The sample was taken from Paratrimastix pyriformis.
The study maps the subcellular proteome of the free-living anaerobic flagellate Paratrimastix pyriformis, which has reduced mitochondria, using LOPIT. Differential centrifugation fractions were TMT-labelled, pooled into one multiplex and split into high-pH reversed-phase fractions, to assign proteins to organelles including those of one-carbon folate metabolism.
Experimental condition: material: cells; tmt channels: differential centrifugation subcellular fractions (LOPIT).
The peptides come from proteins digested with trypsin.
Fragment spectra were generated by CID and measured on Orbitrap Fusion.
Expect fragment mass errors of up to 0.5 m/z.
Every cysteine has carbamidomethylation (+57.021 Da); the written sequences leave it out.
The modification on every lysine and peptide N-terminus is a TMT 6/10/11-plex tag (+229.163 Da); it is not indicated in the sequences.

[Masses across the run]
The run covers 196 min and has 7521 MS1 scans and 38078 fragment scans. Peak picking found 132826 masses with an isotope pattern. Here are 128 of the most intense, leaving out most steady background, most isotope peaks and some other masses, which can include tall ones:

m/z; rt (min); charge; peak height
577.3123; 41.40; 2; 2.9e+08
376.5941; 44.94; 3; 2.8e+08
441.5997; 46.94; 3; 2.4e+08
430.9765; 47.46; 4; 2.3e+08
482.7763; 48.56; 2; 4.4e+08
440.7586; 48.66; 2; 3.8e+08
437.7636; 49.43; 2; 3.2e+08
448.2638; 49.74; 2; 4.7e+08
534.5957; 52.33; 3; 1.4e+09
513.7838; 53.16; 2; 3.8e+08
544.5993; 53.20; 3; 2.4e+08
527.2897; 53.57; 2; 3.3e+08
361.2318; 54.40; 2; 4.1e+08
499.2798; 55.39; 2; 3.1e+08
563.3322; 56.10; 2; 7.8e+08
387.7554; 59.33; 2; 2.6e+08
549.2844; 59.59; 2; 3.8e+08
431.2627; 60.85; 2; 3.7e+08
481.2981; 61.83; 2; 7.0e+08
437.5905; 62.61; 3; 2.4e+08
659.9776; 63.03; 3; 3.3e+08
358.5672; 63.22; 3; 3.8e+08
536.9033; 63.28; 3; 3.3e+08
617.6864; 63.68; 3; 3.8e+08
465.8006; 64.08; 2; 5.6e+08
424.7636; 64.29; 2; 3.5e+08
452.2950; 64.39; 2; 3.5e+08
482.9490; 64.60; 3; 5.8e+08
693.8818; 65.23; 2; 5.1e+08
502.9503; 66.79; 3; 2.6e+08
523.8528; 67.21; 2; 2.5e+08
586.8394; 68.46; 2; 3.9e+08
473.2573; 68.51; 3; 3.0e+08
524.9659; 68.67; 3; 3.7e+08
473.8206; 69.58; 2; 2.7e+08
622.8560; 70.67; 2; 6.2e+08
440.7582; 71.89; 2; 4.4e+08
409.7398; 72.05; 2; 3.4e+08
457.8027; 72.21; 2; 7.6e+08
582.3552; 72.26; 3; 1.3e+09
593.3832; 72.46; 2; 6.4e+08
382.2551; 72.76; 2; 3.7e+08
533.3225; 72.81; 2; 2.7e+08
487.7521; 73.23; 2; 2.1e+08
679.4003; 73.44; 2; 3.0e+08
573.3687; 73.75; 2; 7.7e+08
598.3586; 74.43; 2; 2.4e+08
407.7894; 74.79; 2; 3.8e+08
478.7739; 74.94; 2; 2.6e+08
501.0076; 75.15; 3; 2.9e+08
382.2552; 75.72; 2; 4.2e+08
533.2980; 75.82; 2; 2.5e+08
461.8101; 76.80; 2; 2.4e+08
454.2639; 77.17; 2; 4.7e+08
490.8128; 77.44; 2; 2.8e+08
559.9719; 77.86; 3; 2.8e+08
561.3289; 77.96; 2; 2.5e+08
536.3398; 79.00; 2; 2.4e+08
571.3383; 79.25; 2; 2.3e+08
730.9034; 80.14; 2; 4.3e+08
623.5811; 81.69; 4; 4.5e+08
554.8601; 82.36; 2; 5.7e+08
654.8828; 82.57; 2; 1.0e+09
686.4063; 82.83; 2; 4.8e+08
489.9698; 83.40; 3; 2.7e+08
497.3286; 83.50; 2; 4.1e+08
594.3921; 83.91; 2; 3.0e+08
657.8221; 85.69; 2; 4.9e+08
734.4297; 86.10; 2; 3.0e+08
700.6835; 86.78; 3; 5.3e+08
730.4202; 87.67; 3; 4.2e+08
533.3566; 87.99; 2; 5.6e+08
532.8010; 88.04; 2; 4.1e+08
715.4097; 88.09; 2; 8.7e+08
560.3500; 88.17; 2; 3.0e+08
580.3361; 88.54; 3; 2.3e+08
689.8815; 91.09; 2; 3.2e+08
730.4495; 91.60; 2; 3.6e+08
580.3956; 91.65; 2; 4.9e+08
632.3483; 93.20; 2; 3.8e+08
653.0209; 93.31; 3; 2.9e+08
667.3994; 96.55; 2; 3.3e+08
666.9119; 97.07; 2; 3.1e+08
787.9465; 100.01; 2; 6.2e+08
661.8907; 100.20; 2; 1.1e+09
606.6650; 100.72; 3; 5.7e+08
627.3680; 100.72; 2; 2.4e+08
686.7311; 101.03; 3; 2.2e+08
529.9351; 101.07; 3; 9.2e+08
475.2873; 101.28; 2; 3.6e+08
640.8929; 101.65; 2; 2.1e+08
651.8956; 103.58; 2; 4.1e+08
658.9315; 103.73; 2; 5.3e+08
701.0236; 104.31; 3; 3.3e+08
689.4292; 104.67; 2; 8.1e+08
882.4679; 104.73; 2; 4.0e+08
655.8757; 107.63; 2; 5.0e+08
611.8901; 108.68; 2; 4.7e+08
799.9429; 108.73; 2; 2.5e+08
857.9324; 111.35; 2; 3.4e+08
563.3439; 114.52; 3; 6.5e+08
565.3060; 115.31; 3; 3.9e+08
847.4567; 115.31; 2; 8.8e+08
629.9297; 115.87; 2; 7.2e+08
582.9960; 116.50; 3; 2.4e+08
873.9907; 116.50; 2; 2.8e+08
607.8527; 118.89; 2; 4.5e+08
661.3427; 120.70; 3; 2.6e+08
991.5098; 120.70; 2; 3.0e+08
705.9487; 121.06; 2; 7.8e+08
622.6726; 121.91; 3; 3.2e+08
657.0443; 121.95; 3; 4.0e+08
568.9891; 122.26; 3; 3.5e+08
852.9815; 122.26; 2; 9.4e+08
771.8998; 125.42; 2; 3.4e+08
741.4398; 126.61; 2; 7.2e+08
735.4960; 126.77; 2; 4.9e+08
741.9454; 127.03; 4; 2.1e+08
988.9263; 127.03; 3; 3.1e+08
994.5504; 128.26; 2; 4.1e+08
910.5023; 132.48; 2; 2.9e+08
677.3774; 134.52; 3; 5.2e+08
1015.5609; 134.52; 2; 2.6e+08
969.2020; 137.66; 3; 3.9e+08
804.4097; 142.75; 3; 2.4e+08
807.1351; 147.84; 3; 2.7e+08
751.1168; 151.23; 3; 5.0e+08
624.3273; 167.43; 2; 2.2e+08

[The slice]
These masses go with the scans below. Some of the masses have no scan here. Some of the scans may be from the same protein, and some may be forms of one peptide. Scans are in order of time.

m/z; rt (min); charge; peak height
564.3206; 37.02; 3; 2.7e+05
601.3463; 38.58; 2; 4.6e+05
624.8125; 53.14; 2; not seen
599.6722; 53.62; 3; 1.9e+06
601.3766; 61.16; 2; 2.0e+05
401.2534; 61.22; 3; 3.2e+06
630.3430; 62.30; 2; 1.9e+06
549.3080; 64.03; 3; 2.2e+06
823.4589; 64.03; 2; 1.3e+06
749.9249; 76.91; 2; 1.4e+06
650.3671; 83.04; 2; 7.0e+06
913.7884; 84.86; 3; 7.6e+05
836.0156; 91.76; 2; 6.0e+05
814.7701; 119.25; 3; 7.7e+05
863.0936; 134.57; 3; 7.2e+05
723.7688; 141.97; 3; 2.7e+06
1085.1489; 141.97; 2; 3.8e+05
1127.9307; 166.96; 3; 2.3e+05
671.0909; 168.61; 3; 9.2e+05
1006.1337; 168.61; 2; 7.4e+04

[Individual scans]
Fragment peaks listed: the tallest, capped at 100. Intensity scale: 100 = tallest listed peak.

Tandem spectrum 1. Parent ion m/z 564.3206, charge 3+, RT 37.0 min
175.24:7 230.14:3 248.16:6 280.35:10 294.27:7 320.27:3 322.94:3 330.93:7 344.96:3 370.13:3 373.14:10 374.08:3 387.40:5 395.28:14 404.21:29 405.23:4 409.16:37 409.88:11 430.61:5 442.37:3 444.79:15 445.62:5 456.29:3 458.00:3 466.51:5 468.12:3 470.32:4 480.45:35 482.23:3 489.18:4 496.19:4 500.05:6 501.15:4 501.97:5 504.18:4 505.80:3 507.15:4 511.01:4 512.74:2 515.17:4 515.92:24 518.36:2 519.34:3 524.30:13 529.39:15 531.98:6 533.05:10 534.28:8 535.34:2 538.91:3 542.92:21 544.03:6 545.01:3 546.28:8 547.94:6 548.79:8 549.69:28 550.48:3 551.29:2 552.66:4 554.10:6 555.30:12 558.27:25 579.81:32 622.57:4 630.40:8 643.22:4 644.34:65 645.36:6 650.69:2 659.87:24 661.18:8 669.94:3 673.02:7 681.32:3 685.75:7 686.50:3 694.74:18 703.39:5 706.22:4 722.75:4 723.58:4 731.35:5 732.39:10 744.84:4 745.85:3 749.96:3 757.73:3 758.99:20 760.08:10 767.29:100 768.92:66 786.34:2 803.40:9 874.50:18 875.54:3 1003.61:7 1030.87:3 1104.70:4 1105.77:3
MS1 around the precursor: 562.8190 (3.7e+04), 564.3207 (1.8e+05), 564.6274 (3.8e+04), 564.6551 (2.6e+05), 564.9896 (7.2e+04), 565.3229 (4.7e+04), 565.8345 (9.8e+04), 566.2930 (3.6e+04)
Fragment matches: 175.24 is y1, 404.21 is y3, 533.05 is y4, 661.18 is y5, 732.39 is y6, 803.40 is y7, 874.50 is y8, 1003.61 is y9, 1104.70 is y10, 409.16 is b3 2+, 444.79 is b4 2+, 480.45 is b5 2+, 515.92 is b6 2+, 579.81 is b7 2+, 644.34 is b8 2+, 694.74 is b9 2+, 758.99 is b10 2+, 405.23 is y3 iso1, 875.54 is y8 iso1, 1105.77 is y10 iso1
Peptide matches:
- KTEAAAQETQR (prob. 99%)
From: Uncharacterized protein (PAPYR_11871, A0ABQ8U8E3)

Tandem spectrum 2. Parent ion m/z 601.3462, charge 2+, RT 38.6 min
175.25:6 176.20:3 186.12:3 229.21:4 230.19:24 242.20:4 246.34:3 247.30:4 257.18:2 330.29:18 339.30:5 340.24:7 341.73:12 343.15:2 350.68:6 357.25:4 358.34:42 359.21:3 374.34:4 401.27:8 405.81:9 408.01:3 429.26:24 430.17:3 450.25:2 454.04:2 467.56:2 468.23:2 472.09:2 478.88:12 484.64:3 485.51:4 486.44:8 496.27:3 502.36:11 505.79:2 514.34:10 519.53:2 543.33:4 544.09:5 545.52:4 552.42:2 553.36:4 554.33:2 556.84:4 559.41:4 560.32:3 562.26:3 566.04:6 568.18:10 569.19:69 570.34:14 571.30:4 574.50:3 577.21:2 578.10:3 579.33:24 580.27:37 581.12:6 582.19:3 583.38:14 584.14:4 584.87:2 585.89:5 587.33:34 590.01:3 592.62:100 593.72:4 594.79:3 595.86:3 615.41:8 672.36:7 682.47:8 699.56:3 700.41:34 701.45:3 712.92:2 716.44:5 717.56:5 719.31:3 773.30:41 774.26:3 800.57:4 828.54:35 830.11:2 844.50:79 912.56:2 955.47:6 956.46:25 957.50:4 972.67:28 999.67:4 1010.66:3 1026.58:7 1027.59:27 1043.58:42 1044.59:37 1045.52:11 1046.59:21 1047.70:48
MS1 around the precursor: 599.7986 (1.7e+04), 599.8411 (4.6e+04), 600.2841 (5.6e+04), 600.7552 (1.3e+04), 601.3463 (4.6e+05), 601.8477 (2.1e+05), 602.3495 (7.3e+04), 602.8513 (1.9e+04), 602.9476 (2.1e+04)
Fragment matches: 175.25 is y1, 374.34 is y3, 502.36 is y4, 615.41 is y5, 716.44 is y6, 773.30 is y7, 844.50 is y8, 358.34 is b1, 429.26 is b2, 587.33 is b4, 700.41 is b5, 828.54 is b6, 956.46 is b7, 1027.59 is b8, 468.23 is b3-H2O, 682.47 is b5-H2O, 330.29 is a1, 401.27 is a2, 592.62 is p-H2O 2+, 359.21 is b1 iso1, 430.17 is b2 iso1, 701.45 is b5 iso1, 774.26 is y7 iso1, 957.50 is b7 iso1
Peptide matches:
- QAGTLQQAR (prob. 99%)
From: Uncharacterized protein (PAPYR_11871, A0ABQ8U8E3)

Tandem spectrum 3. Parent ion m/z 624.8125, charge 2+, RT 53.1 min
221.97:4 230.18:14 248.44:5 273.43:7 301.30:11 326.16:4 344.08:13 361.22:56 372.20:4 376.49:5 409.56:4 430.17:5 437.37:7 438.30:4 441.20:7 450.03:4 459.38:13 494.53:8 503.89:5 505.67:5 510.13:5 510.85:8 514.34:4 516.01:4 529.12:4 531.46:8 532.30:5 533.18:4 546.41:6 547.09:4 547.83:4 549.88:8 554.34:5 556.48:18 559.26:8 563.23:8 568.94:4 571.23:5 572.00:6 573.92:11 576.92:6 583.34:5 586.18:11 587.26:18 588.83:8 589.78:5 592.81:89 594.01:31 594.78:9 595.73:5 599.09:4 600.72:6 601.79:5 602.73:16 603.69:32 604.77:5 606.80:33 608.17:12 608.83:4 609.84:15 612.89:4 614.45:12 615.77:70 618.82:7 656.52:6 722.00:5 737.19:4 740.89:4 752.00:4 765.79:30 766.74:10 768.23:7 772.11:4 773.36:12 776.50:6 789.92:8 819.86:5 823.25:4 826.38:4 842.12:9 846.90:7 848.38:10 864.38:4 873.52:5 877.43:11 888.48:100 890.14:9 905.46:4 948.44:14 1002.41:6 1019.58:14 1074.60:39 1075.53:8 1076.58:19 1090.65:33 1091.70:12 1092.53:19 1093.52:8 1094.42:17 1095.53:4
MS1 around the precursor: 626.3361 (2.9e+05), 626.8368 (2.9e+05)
Fragment matches: 361.22 is y3, 877.43 is y7, 948.44 is y8, 301.30 is b1, 372.20 is b2, 459.38 is b3, 587.26 is b4, 773.36 is b5, 888.48 is b6, 1074.60 is b8, 615.77 is p-H2O 2+, 1075.53 is b8 iso1
Peptide matches:
- AASQWDADR (prob. 99%)
From: Uncharacterized protein (PAPYR_11871, A0ABQ8U8E3)

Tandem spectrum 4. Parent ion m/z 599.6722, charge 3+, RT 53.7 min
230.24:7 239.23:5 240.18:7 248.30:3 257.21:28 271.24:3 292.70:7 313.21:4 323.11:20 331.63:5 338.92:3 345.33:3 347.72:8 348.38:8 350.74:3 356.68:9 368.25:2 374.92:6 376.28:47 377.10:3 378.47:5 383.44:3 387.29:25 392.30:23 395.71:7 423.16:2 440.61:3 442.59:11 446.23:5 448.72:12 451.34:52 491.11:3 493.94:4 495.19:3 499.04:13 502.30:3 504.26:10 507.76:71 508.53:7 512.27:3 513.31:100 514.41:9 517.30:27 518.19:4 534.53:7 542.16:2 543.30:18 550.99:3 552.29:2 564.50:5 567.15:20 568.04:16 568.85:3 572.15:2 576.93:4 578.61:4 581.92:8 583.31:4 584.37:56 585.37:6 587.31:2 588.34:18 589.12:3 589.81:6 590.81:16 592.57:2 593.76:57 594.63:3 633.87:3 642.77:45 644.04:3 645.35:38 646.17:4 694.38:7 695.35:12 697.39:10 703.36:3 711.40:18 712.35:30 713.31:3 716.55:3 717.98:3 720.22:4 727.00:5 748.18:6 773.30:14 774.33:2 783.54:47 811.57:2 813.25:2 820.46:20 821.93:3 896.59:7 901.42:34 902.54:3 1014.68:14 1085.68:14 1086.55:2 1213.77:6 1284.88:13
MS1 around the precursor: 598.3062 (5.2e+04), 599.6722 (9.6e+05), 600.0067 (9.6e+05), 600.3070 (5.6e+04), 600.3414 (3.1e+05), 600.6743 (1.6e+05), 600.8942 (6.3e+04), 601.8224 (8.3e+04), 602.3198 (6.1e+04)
Fragment matches: 376.28 is y1, 513.31 is y2, 257.21 is y2 2+, 584.37 is y3, 712.35 is y4, 356.68 is y4 2+, 783.54 is y5, 392.30 is y5 2+, 896.59 is y6, 448.72 is y6 2+, 576.93 is y8 2+, 727.00 is y11 2+, 345.33 is b1, 446.23 is b2, 517.30 is b3, 645.35 is b4, 773.30 is b5, 387.29 is b5 2+, 901.42 is b6, 451.34 is b6 2+, 1014.68 is b7, 507.76 is b7 2+, 1085.68 is b8, 543.30 is b8 2+, 1213.77 is b9, 642.77 is b10 2+, 711.40 is b11 2+, 694.38 is y4-H2O, 695.35 is y4-NH3, 499.04 is b7-H2O 2+, 593.76 is p-H2O 3+, 377.10 is y1 iso1, 514.41 is y2 iso1, 518.19 is b3 iso1, 585.37 is y3 iso1, 646.17 is b4 iso1, 713.31 is y4 iso1, 774.33 is b5 iso1, 902.54 is b6 iso1, 1086.55 is b8 iso1
Peptide matches:
- DTAQQQLAQAHK (prob. 99%)
From: Uncharacterized protein (PAPYR_11871, A0ABQ8U8E3)

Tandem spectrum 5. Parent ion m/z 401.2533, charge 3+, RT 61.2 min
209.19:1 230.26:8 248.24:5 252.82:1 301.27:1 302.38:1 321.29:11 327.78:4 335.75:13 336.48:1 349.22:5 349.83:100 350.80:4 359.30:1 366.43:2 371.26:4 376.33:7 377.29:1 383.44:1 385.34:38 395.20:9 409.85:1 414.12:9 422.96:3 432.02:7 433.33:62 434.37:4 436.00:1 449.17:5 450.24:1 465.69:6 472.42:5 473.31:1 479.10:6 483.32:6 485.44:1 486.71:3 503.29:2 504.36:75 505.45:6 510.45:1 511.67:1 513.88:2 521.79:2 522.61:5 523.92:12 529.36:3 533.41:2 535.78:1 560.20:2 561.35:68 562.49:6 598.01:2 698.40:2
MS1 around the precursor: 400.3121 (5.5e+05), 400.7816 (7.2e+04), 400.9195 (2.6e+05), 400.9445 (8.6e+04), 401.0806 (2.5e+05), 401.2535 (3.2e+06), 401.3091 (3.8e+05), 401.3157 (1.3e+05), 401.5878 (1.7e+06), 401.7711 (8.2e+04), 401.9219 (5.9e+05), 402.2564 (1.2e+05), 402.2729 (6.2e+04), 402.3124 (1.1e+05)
Fragment matches: 376.33 is y1, 433.33 is y2, 504.36 is y3, 321.29 is y4 2+, 561.35 is b3, 698.40 is b4, 349.83 is b4 2+, 385.34 is b5 2+, 414.12 is b6 2+ or b2, 377.29 is y1 iso1, 434.37 is y2 iso1, 505.45 is y3 iso1, 562.49 is b3 iso1
Peptide matches:
- AIFHAGK (prob. 99%)
From: Uncharacterized protein (PAPYR_7973, A0ABQ8UBK2)

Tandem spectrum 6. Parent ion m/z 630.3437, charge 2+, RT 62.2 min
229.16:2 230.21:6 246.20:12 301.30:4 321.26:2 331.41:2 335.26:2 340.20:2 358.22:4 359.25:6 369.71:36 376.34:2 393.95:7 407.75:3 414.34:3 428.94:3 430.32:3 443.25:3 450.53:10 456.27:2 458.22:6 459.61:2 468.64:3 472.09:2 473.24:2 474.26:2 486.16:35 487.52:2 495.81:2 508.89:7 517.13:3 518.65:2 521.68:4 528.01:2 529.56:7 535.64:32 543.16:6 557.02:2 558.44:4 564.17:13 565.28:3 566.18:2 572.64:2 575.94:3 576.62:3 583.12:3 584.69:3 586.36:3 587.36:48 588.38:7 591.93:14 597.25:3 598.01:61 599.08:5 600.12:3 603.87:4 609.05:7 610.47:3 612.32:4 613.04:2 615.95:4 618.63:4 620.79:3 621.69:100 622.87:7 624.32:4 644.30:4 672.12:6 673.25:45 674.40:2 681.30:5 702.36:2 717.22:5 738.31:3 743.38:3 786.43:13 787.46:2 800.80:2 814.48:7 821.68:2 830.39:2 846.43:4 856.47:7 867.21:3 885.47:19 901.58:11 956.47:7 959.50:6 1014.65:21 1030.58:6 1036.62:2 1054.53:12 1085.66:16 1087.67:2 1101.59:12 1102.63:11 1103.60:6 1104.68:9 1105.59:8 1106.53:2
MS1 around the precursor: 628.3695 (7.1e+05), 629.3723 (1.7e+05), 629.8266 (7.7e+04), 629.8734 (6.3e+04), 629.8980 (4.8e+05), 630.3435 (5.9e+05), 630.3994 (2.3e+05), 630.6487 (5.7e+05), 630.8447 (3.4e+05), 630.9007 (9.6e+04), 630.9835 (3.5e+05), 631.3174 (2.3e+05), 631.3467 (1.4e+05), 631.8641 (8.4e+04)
Fragment matches: 587.36 is y5, 702.36 is y6, 830.39 is y7, 901.58 is y8, 359.25 is b1, 430.32 is b2, 558.44 is b3, 673.25 is b4, 786.43 is b5, 885.47 is b6, 956.47 is b7, 1085.66 is b8, 358.22 is y3-NH3, 456.27 is y4-H2O, 621.69 is p-H2O 2+, 588.38 is y5 iso1, 674.40 is b4 iso1, 787.46 is b5 iso1
Peptide matches:
- EAQDLVAER (prob. 95%)
From: Uncharacterized protein (PAPYR_11871, A0ABQ8U8E3)

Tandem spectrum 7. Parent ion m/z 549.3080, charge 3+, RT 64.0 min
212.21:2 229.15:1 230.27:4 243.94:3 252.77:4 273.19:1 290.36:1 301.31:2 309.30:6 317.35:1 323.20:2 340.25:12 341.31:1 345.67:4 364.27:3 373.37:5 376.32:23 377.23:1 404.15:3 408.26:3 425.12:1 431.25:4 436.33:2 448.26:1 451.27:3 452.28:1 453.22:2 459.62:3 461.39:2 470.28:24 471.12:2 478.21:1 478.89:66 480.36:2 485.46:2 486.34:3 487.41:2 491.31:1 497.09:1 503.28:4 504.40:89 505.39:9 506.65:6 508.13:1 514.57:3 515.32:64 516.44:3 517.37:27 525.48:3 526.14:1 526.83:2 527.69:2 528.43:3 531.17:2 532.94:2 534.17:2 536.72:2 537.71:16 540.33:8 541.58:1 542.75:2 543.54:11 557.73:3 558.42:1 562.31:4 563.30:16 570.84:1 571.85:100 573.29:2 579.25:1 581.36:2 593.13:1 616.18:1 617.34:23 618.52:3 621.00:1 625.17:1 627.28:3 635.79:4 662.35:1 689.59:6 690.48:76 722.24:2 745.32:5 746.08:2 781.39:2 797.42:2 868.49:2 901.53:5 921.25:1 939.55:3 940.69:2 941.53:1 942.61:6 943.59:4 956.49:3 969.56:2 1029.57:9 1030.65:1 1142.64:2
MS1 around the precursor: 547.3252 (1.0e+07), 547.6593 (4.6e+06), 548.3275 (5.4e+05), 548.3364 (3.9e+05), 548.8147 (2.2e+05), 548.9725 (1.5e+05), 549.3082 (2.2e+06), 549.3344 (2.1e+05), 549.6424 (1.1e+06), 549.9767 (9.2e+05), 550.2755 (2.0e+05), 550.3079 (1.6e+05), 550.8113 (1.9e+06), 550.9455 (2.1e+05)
Fragment matches: 376.32 is y1, 504.40 is y2, 252.77 is y2 2+, 617.34 is y3, 309.30 is y3 2+, 373.37 is y4 2+, 478.89 is y6 2+, 431.25 is b2, 562.31 is b3, 690.48 is b4, 901.53 is b6, 451.27 is b6 2+, 1029.57 is b7, 515.32 is b7 2+, 1142.64 is b8, 571.85 is b8 2+, 486.34 is y2-H2O, 470.28 is y6-NH3 2+ or y6-H2O 2+, 377.23 is y1 iso1, 505.39 is y2 iso1, 618.52 is y3 iso1, 1030.65 is b7 iso1
Peptide matches:
- SNMQPNQIQK (prob. 99%)
From: DNA-directed RNA polymerase III subunit RPC6 (PAPYR_2943, A0ABQ8UQY9)

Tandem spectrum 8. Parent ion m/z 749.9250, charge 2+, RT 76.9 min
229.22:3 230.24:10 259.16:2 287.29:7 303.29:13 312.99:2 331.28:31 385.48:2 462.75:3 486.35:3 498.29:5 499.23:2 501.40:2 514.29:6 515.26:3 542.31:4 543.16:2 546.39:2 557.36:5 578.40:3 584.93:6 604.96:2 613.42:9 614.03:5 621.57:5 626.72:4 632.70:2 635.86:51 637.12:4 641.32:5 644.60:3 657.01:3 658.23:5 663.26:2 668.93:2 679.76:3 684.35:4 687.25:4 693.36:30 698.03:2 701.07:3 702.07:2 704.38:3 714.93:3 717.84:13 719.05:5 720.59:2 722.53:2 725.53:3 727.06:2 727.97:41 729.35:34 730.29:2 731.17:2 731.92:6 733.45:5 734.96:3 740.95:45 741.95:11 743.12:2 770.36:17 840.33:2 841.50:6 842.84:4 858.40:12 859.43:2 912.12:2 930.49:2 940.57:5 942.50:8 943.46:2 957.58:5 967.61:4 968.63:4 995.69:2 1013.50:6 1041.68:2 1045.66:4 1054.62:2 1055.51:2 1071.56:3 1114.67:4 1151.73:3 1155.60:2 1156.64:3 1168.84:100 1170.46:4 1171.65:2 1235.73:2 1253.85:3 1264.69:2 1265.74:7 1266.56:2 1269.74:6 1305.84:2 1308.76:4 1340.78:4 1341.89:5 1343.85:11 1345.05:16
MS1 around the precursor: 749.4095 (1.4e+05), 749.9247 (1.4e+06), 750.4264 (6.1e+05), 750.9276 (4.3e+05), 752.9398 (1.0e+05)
Fragment matches: 229.22 is y2, 486.35 is y4, 557.36 is y5, 729.35 is y7, 858.40 is y8, 957.58 is y9, 1071.56 is y10, 1168.84 is y11, 331.28 is b1, 542.31 is b3, 770.36 is b5, 942.50 is b7, 1013.50 is b8, 1114.67 is b9, 635.86 is b10 2+, 940.57 is y9-NH3, 1054.62 is y10-NH3, 303.29 is a1, 514.29 is a3, 613.42 is a4, 740.95 is p-H2O 2+, 543.16 is b3 iso1, 730.29 is y7 iso1, 859.43 is y8 iso1, 943.46 is b7 iso1
Peptide matches:
- TPNVEATATRPL (prob. 99%)
From: Uncharacterized protein (PAPYR_7973, A0ABQ8UBK2)

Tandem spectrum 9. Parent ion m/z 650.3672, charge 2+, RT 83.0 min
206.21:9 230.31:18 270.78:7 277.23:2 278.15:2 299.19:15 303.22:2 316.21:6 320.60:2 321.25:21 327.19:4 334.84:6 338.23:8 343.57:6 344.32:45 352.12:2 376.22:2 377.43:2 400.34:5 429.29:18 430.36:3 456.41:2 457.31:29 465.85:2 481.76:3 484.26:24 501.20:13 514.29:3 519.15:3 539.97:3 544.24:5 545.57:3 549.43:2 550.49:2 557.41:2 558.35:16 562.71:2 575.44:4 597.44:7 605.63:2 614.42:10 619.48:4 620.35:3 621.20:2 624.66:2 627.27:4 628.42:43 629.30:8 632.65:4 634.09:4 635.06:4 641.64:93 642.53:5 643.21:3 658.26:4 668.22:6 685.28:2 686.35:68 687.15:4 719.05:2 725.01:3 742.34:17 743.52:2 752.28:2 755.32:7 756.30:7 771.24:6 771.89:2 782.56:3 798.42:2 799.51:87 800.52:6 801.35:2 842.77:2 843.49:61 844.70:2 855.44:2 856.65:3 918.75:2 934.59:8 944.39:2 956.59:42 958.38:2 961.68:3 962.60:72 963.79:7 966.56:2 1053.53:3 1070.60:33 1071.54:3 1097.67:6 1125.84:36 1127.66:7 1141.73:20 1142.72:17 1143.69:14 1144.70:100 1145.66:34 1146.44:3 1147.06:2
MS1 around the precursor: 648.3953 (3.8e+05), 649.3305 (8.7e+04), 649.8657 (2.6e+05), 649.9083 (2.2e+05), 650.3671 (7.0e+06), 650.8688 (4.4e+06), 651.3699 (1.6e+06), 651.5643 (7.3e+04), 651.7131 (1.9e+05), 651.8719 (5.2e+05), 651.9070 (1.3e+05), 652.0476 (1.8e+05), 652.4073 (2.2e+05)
Fragment matches: 338.23 is y2, 501.20 is y3, 614.42 is y4, 742.34 is y5, 843.49 is y6, 956.59 is y7, 344.32 is b1, 457.31 is b2, 558.35 is b3, 686.35 is b4, 799.51 is b5, 962.60 is b6, 1125.84 is b7, 321.25 is y2-NH3, 484.26 is y3-NH3, 782.56 is b5-NH3, 316.21 is a1, 429.29 is a2, 934.59 is a6, 1097.67 is a7, 641.64 is p-H2O 2+, 743.52 is y5 iso1, 800.52 is b5 iso1, 963.79 is b6 iso1
Peptide matches:
- NITQIYYR (prob. 99%)
From: DNA-directed RNA polymerase III subunit RPC6 (PAPYR_2943, A0ABQ8UQY9)

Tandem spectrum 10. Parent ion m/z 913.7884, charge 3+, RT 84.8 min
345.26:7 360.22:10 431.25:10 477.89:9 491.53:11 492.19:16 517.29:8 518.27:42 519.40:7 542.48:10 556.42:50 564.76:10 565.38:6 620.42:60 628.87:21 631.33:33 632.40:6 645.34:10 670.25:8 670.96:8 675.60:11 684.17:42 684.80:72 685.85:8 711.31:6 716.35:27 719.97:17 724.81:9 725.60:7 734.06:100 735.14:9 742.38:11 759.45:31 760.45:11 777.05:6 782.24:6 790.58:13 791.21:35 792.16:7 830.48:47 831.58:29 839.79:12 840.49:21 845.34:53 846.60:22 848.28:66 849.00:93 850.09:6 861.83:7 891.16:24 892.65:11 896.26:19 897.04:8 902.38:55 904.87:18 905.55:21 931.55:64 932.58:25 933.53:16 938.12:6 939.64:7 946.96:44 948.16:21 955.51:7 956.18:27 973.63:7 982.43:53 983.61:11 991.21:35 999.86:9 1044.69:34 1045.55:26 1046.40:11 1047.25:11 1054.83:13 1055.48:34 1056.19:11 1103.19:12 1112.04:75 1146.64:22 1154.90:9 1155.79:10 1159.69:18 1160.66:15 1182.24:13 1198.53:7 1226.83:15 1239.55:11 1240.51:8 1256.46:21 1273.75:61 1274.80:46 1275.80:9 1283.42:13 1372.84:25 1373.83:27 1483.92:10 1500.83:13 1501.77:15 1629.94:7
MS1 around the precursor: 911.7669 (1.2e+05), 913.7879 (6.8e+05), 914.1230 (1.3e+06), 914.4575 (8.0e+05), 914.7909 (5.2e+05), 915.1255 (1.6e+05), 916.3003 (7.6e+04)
Fragment matches: 360.22 is y3, 431.25 is y4, 518.27 is y5, 631.33 is y6, 759.45 is y7, 830.48 is y8, 931.55 is y9, 1044.69 is y10, 1159.69 is y11, 1273.75 is y12, 1372.84 is y13, 1500.83 is y14, 1198.53 is y22 2+, 345.26 is b1, 517.29 is b3, 645.34 is b4, 716.35 is b5, 845.34 is b6, 982.43 is b7, 556.42 is b8 2+, 1239.55 is b9, 620.42 is b9 2+, 684.80 is b10 2+, 734.06 is b11 2+, 791.21 is b12 2+, 848.28 is b13 2+, 904.87 is b14 2+, 955.51 is b15 2+, 991.21 is b16 2+, 1055.48 is b17 2+, 1283.42 is b22 2+, 675.60 is y18 3+ or b10-H2O 2+, 1112.04 is y20 2+ or b18 2+, 519.40 is y5 iso1, 632.40 is y6 iso1, 760.45 is y7 iso1, 831.58 is y8 iso1, 932.58 is y9 iso1, 983.61 is b7 iso1, 1045.55 is y10 iso1, 1160.66 is y11 iso1, 1240.51 is b9 iso1, 1274.80 is y12 iso1, 1501.77 is y14 iso1
Peptide matches:
- DTAQAEHEQQVNDLTAQLSAANR (prob. 99%)
From: Uncharacterized protein (PAPYR_11871, A0ABQ8U8E3)

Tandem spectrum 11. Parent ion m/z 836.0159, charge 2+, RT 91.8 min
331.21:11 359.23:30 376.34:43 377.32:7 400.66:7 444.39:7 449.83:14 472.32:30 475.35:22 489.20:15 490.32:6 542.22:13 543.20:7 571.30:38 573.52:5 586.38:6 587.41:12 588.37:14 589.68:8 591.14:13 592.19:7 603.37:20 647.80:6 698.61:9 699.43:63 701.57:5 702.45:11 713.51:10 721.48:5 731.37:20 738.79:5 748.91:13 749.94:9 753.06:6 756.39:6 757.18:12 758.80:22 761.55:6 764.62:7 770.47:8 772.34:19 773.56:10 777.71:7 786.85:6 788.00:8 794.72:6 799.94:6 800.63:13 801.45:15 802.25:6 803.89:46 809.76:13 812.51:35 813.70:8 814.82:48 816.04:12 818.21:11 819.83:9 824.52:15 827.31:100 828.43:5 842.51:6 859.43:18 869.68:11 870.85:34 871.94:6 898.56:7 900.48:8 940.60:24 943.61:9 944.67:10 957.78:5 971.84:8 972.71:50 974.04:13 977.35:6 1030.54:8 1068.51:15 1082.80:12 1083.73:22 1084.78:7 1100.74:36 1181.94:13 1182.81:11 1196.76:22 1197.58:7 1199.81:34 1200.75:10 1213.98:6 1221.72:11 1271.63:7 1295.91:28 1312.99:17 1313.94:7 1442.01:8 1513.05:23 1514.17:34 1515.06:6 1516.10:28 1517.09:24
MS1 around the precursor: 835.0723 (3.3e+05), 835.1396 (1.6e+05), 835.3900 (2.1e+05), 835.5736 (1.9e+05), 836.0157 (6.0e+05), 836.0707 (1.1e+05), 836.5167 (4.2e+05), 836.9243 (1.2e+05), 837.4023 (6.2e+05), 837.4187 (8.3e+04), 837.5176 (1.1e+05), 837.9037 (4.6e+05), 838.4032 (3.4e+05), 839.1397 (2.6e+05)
Fragment matches: 376.34 is y1, 475.35 is y2, 603.37 is y3, 731.37 is y4, 859.43 is y5, 972.71 is y6, 1100.74 is y7, 1199.81 is y8, 1312.99 is y9, 359.23 is b1, 472.32 is b2, 571.30 is b3, 699.43 is b4, 812.51 is b5, 940.60 is b6, 1068.51 is b7, 1196.76 is b8, 1295.91 is b9, 586.38 is y3-NH3, 713.51 is y4-H2O, 842.51 is y5-NH3, 1083.73 is y7-NH3, 794.72 is b5-H2O, 331.21 is a1, 444.39 is a2, 827.31 is p-H2O 2+, 377.32 is y1 iso1, 813.70 is b5 iso1, 1084.78 is y7-NH3 iso1, 1197.58 is b8 iso1, 1200.75 is y8 iso1, 1313.94 is y9 iso1
Peptide matches:
- EIVQLQQQVK (prob. 99%)
From: Uncharacterized protein (PAPYR_11871, A0ABQ8U8E3)

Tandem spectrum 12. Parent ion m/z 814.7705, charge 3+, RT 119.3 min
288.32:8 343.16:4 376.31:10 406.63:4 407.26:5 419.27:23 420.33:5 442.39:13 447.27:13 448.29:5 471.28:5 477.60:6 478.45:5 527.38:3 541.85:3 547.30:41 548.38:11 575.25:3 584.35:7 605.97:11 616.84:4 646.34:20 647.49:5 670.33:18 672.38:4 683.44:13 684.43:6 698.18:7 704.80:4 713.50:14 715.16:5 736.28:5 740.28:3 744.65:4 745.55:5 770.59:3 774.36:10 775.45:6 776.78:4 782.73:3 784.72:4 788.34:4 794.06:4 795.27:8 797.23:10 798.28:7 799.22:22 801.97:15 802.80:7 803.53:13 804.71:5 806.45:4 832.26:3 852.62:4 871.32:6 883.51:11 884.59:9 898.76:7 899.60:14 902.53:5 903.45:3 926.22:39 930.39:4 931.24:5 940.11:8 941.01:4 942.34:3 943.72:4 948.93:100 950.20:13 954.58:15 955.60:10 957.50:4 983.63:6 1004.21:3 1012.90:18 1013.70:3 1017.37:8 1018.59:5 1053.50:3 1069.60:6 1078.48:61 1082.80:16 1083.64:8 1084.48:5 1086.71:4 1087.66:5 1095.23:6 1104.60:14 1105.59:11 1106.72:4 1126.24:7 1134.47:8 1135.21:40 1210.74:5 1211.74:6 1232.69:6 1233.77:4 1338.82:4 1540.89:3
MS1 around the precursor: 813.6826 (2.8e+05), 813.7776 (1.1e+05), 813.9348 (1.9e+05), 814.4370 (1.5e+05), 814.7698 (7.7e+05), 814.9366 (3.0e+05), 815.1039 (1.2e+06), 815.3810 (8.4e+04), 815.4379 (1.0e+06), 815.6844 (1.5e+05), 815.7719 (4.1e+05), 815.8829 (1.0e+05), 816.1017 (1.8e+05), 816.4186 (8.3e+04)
Fragment matches: 288.32 is y2, 419.27 is y3, 547.30 is y4, 646.34 is y5, 774.36 is y6, 902.53 is y7, 1104.60 is y9, 1232.69 is y10, 616.84 is y10 2+, 343.16 is b1, 471.28 is b2, 584.35 is b3, 683.44 is b4, 883.51 is b6, 442.39 is b6 2+, 954.58 is b7, 1210.74 is b9, 605.97 is b9 2+, 1338.82 is b10, 670.33 is b10 2+, 713.50 is b11 2+, 1540.89 is b12, 948.93 is b15 2+, 1012.90 is b16 2+, 1078.48 is b17 2+, 1134.47 is b18 2+, 420.33 is y3 iso1, 548.38 is y4 iso1, 647.49 is y5 iso1, 684.43 is b4 iso1, 775.45 is y6 iso1, 903.45 is y7 iso1, 955.60 is b7 iso1, 1105.59 is y9 iso1, 1233.77 is y10 iso1
Peptide matches:
- LQIVEAAQQQSDQQVQMLR (prob. 99%)
From: Uncharacterized protein (PAPYR_11871, A0ABQ8U8E3)

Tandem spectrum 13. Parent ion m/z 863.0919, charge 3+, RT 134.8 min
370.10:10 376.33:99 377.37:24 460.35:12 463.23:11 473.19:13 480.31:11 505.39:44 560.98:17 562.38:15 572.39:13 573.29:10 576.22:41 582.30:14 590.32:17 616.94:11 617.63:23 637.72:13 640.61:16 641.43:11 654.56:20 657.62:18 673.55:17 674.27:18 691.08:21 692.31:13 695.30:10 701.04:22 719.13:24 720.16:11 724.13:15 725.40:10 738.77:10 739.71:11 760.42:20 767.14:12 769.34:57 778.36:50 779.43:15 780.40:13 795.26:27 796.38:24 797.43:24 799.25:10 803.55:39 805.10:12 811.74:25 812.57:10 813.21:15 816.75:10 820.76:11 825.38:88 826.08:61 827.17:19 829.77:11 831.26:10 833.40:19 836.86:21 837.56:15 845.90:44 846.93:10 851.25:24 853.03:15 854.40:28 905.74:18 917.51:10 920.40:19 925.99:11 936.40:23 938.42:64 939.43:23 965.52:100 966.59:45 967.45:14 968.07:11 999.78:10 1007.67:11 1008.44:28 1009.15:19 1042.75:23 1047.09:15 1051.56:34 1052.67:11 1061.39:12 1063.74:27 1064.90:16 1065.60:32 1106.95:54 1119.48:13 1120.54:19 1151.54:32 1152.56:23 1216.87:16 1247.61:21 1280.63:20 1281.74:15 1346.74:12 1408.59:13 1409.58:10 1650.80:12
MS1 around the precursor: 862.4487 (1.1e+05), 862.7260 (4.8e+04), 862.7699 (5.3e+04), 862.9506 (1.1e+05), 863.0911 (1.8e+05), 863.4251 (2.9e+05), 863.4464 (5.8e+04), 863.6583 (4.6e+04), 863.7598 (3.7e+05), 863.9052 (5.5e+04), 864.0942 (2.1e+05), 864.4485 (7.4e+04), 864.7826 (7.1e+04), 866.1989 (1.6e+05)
Fragment matches: 376.33 is y1, 505.39 is y2, 576.22 is y3, 778.36 is y5, 938.42 is y6, 1051.56 is y7, 654.56 is y9 2+, 719.13 is y10 2+, 795.26 is b5, 965.52 is b7, 1151.54 is b8, 1280.63 is b9, 1408.59 is b10, 769.34 is b11 2+, 825.38 is b12 2+, 905.74 is b13 2+, 1106.95 is b17 2+, 920.40 is y6-H2O, 377.37 is y1 iso1, 779.43 is y5 iso1, 939.43 is y6 iso1, 966.59 is b7 iso1, 1052.67 is y7 iso1, 1152.56 is b8 iso1, 1281.74 is b9 iso1, 1409.58 is b10 iso1
Peptide matches:
- YMAEAAVWEQQLCSDAEK (prob. 99%)
From: Uncharacterized protein (PAPYR_11871, A0ABQ8U8E3)

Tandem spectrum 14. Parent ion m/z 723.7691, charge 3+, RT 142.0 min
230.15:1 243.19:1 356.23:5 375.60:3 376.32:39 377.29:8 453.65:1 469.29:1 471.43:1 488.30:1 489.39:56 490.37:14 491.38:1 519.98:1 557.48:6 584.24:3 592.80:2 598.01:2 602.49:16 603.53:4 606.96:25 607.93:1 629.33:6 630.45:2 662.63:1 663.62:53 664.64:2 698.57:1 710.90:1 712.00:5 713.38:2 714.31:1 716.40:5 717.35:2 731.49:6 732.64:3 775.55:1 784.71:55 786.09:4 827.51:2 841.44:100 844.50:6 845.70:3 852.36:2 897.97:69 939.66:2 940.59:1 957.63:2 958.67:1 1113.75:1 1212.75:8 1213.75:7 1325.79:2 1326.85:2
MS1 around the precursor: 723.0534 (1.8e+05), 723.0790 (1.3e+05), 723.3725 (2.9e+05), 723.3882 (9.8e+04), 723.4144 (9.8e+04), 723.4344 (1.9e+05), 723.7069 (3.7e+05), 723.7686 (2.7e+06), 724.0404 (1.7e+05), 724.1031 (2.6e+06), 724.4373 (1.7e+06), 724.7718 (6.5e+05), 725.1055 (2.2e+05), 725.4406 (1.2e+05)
Fragment matches: 376.32 is y1, 489.39 is y2, 602.49 is y3, 731.49 is y4, 844.50 is y5, 1113.75 is y8, 629.33 is b4, 716.40 is b5, 1212.75 is b10, 606.96 is b10 2+, 1325.79 is b11, 663.62 is b11 2+, 784.71 is b13 2+, 841.44 is b14 2+, 897.97 is b15 2+, 377.29 is y1 iso1, 490.37 is y2 iso1, 603.53 is y3 iso1, 630.45 is b4 iso1, 717.35 is b5 iso1, 732.64 is y4 iso1, 1213.75 is b10 iso1, 1326.85 is b11 iso1
Peptide matches:
- TQGLSPQDGVILEIIK (prob. 99%)
From: DNA-directed RNA polymerase III subunit RPC6 (PAPYR_2943, A0ABQ8UQY9)

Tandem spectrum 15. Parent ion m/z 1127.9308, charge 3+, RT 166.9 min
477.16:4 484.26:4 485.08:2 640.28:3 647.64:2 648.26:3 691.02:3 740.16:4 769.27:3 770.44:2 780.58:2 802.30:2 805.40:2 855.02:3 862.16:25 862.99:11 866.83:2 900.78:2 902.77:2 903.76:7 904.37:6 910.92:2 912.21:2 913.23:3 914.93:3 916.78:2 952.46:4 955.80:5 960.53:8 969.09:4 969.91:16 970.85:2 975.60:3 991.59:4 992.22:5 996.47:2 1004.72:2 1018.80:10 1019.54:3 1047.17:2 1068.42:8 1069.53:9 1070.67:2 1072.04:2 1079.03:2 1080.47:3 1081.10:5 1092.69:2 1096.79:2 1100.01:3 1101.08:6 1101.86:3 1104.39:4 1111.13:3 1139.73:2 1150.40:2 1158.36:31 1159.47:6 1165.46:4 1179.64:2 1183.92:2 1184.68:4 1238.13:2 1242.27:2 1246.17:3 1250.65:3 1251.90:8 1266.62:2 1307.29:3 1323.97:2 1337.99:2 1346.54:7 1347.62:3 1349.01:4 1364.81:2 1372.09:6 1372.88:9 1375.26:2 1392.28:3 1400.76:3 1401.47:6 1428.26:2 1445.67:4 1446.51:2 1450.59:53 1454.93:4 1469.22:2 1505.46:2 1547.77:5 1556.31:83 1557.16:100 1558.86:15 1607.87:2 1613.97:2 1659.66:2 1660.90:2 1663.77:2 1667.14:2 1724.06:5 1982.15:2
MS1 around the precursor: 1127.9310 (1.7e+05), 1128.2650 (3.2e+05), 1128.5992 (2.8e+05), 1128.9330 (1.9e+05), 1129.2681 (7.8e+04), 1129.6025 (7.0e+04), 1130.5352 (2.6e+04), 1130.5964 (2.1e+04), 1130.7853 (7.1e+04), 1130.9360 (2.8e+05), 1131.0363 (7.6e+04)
Fragment matches: 484.26 is y4, 640.28 is y6, 769.27 is y7, 1068.42 is y10, 1346.54 is y12, 1445.67 is y13, 1558.86 is y14, 1158.36 is y21 2+, 1607.87 is b12, 862.16 is b13 2+, 969.09 is b15 2+, 1250.65 is b20 2+, 1307.29 is b21 2+, 1556.31 is b26 2+, 1165.46 is y11-H2O, 960.53 is b15-NH3 2+ or b15-H2O 2+, 969.91 is y26-NH3 3+ or y26-H2O 3+, 1018.80 is b16 2+ or y27 3+, 770.44 is y7 iso1, 1347.62 is y12 iso1, 1446.51 is y13 iso1
Peptide matches:
- VELRPENVQSILDTLVYDGEIEGVPDPR (prob. 99%)
From: DNA-directed RNA polymerase III subunit RPC6 (PAPYR_2943, A0ABQ8UQY9)

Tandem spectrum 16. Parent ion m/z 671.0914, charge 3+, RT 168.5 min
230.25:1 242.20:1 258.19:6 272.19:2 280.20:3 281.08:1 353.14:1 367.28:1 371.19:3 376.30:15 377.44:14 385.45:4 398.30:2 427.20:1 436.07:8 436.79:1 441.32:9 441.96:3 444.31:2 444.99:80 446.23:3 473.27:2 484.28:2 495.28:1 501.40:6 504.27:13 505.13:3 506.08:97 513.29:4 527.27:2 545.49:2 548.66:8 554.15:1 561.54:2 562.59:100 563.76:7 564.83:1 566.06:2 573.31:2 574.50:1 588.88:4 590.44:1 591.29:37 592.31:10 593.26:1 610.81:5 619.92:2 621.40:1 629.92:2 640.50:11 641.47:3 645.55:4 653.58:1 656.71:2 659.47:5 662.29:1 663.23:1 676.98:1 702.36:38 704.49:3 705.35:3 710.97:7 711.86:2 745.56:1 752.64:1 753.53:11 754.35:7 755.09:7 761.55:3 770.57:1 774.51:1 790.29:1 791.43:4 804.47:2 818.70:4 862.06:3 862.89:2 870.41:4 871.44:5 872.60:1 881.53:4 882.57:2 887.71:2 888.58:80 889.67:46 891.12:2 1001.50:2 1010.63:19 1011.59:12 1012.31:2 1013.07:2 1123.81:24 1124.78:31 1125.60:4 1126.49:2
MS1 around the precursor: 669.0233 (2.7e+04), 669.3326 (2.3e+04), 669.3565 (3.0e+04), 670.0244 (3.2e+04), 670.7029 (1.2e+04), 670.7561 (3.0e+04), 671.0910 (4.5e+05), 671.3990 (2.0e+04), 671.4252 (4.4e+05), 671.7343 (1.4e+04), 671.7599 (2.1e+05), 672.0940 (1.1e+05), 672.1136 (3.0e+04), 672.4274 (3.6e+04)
Fragment matches: 376.30 is y1, 504.27 is y2, 591.29 is y3, 704.49 is y4, 791.43 is y5, 888.58 is y6, 444.99 is y6 2+, 501.40 is y7 2+, 640.50 is b4, 753.53 is b5, 881.53 is b6, 441.32 is b6 2+, 1010.63 is b7, 506.08 is b7 2+, 1123.81 is b8, 562.59 is b8 2+, 710.97 is b11 2+, 818.70 is b13 2+, 505.13 is y2 iso1, 592.31 is y3 iso1, 641.47 is b4 iso1, 882.57 is b6 iso1, 889.67 is y6 iso1, 1011.59 is b7 iso1
Peptide matches:
- ILALLQEIPSISQK (prob. 99%)
From: DNA-directed RNA polymerase III subunit RPC6 (PAPYR_2943, A0ABQ8UQY9)

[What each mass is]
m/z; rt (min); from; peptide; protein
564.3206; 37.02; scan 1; KTEAAAQETQR; Uncharacterized protein (A0ABQ8U8E3)
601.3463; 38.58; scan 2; QAGTLQQAR; Uncharacterized protein (A0ABQ8U8E3)
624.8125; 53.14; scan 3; AASQWDADR; Uncharacterized protein (A0ABQ8U8E3)
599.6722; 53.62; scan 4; DTAQQQLAQAHK; Uncharacterized protein (A0ABQ8U8E3)
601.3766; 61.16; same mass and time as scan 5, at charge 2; AIFHAGK; Uncharacterized protein (A0ABQ8UBK2)
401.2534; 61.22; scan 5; AIFHAGK; Uncharacterized protein (A0ABQ8UBK2)
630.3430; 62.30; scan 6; EAQDLVAER; Uncharacterized protein (A0ABQ8U8E3)
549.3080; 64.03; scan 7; SNMQPNQIQK; DNA-directed RNA polymerase III subunit RPC6 (A0ABQ8UQY9)
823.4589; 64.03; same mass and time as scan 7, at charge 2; SNMQPNQIQK; DNA-directed RNA polymerase III subunit RPC6 (A0ABQ8UQY9)
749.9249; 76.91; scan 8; TPNVEATATRPL; Uncharacterized protein (A0ABQ8UBK2)
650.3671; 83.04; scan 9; NITQIYYR; DNA-directed RNA polymerase III subunit RPC6 (A0ABQ8UQY9)
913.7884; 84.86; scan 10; DTAQAEHEQQVNDLTAQLSAANR; Uncharacterized protein (A0ABQ8U8E3)
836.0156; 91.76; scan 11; EIVQLQQQVK; Uncharacterized protein (A0ABQ8U8E3)
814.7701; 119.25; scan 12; LQIVEAAQQQSDQQVQMLR; Uncharacterized protein (A0ABQ8U8E3)
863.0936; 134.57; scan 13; YMAEAAVWEQQLCSDAEK; Uncharacterized protein (A0ABQ8U8E3)
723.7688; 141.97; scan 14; TQGLSPQDGVILEIIK; DNA-directed RNA polymerase III subunit RPC6 (A0ABQ8UQY9)
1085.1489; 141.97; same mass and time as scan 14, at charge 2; TQGLSPQDGVILEIIK; DNA-directed RNA polymerase III subunit RPC6 (A0ABQ8UQY9)
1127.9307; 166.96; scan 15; VELRPENVQSILDTLVYDGEIEGVPDPR; DNA-directed RNA polymerase III subunit RPC6 (A0ABQ8UQY9)
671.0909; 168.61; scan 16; ILALLQEIPSISQK; DNA-directed RNA polymerase III subunit RPC6 (A0ABQ8UQY9)
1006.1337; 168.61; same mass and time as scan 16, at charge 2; ILALLQEIPSISQK; DNA-directed RNA polymerase III subunit RPC6 (A0ABQ8UQY9)

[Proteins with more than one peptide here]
- Scans 1, 2, 3, 4, 6, 10, 11, 12 and 13: 9 peptides of Uncharacterized protein (PAPYR_11871, A0ABQ8U8E3). These scans cover residues 271-279, 413-430, 473-481, 501-532, 680-691, 741-751, 978-987 and 1000-1018 of its 1566 residues.
- Scans 5 and 8: 2 peptides of Uncharacterized protein (PAPYR_7973, A0ABQ8UBK2). These scans cover residues 71-77 and 337-348 of its 643 residues.
- Scans 7, 9, 14, 15 and 16: 5 peptides of DNA-directed RNA polymerase III subunit RPC6 (PAPYR_2943, A0ABQ8UQY9). These scans cover residues 12-25, 74-89, 105-114 and 197-232 of its 295 residues.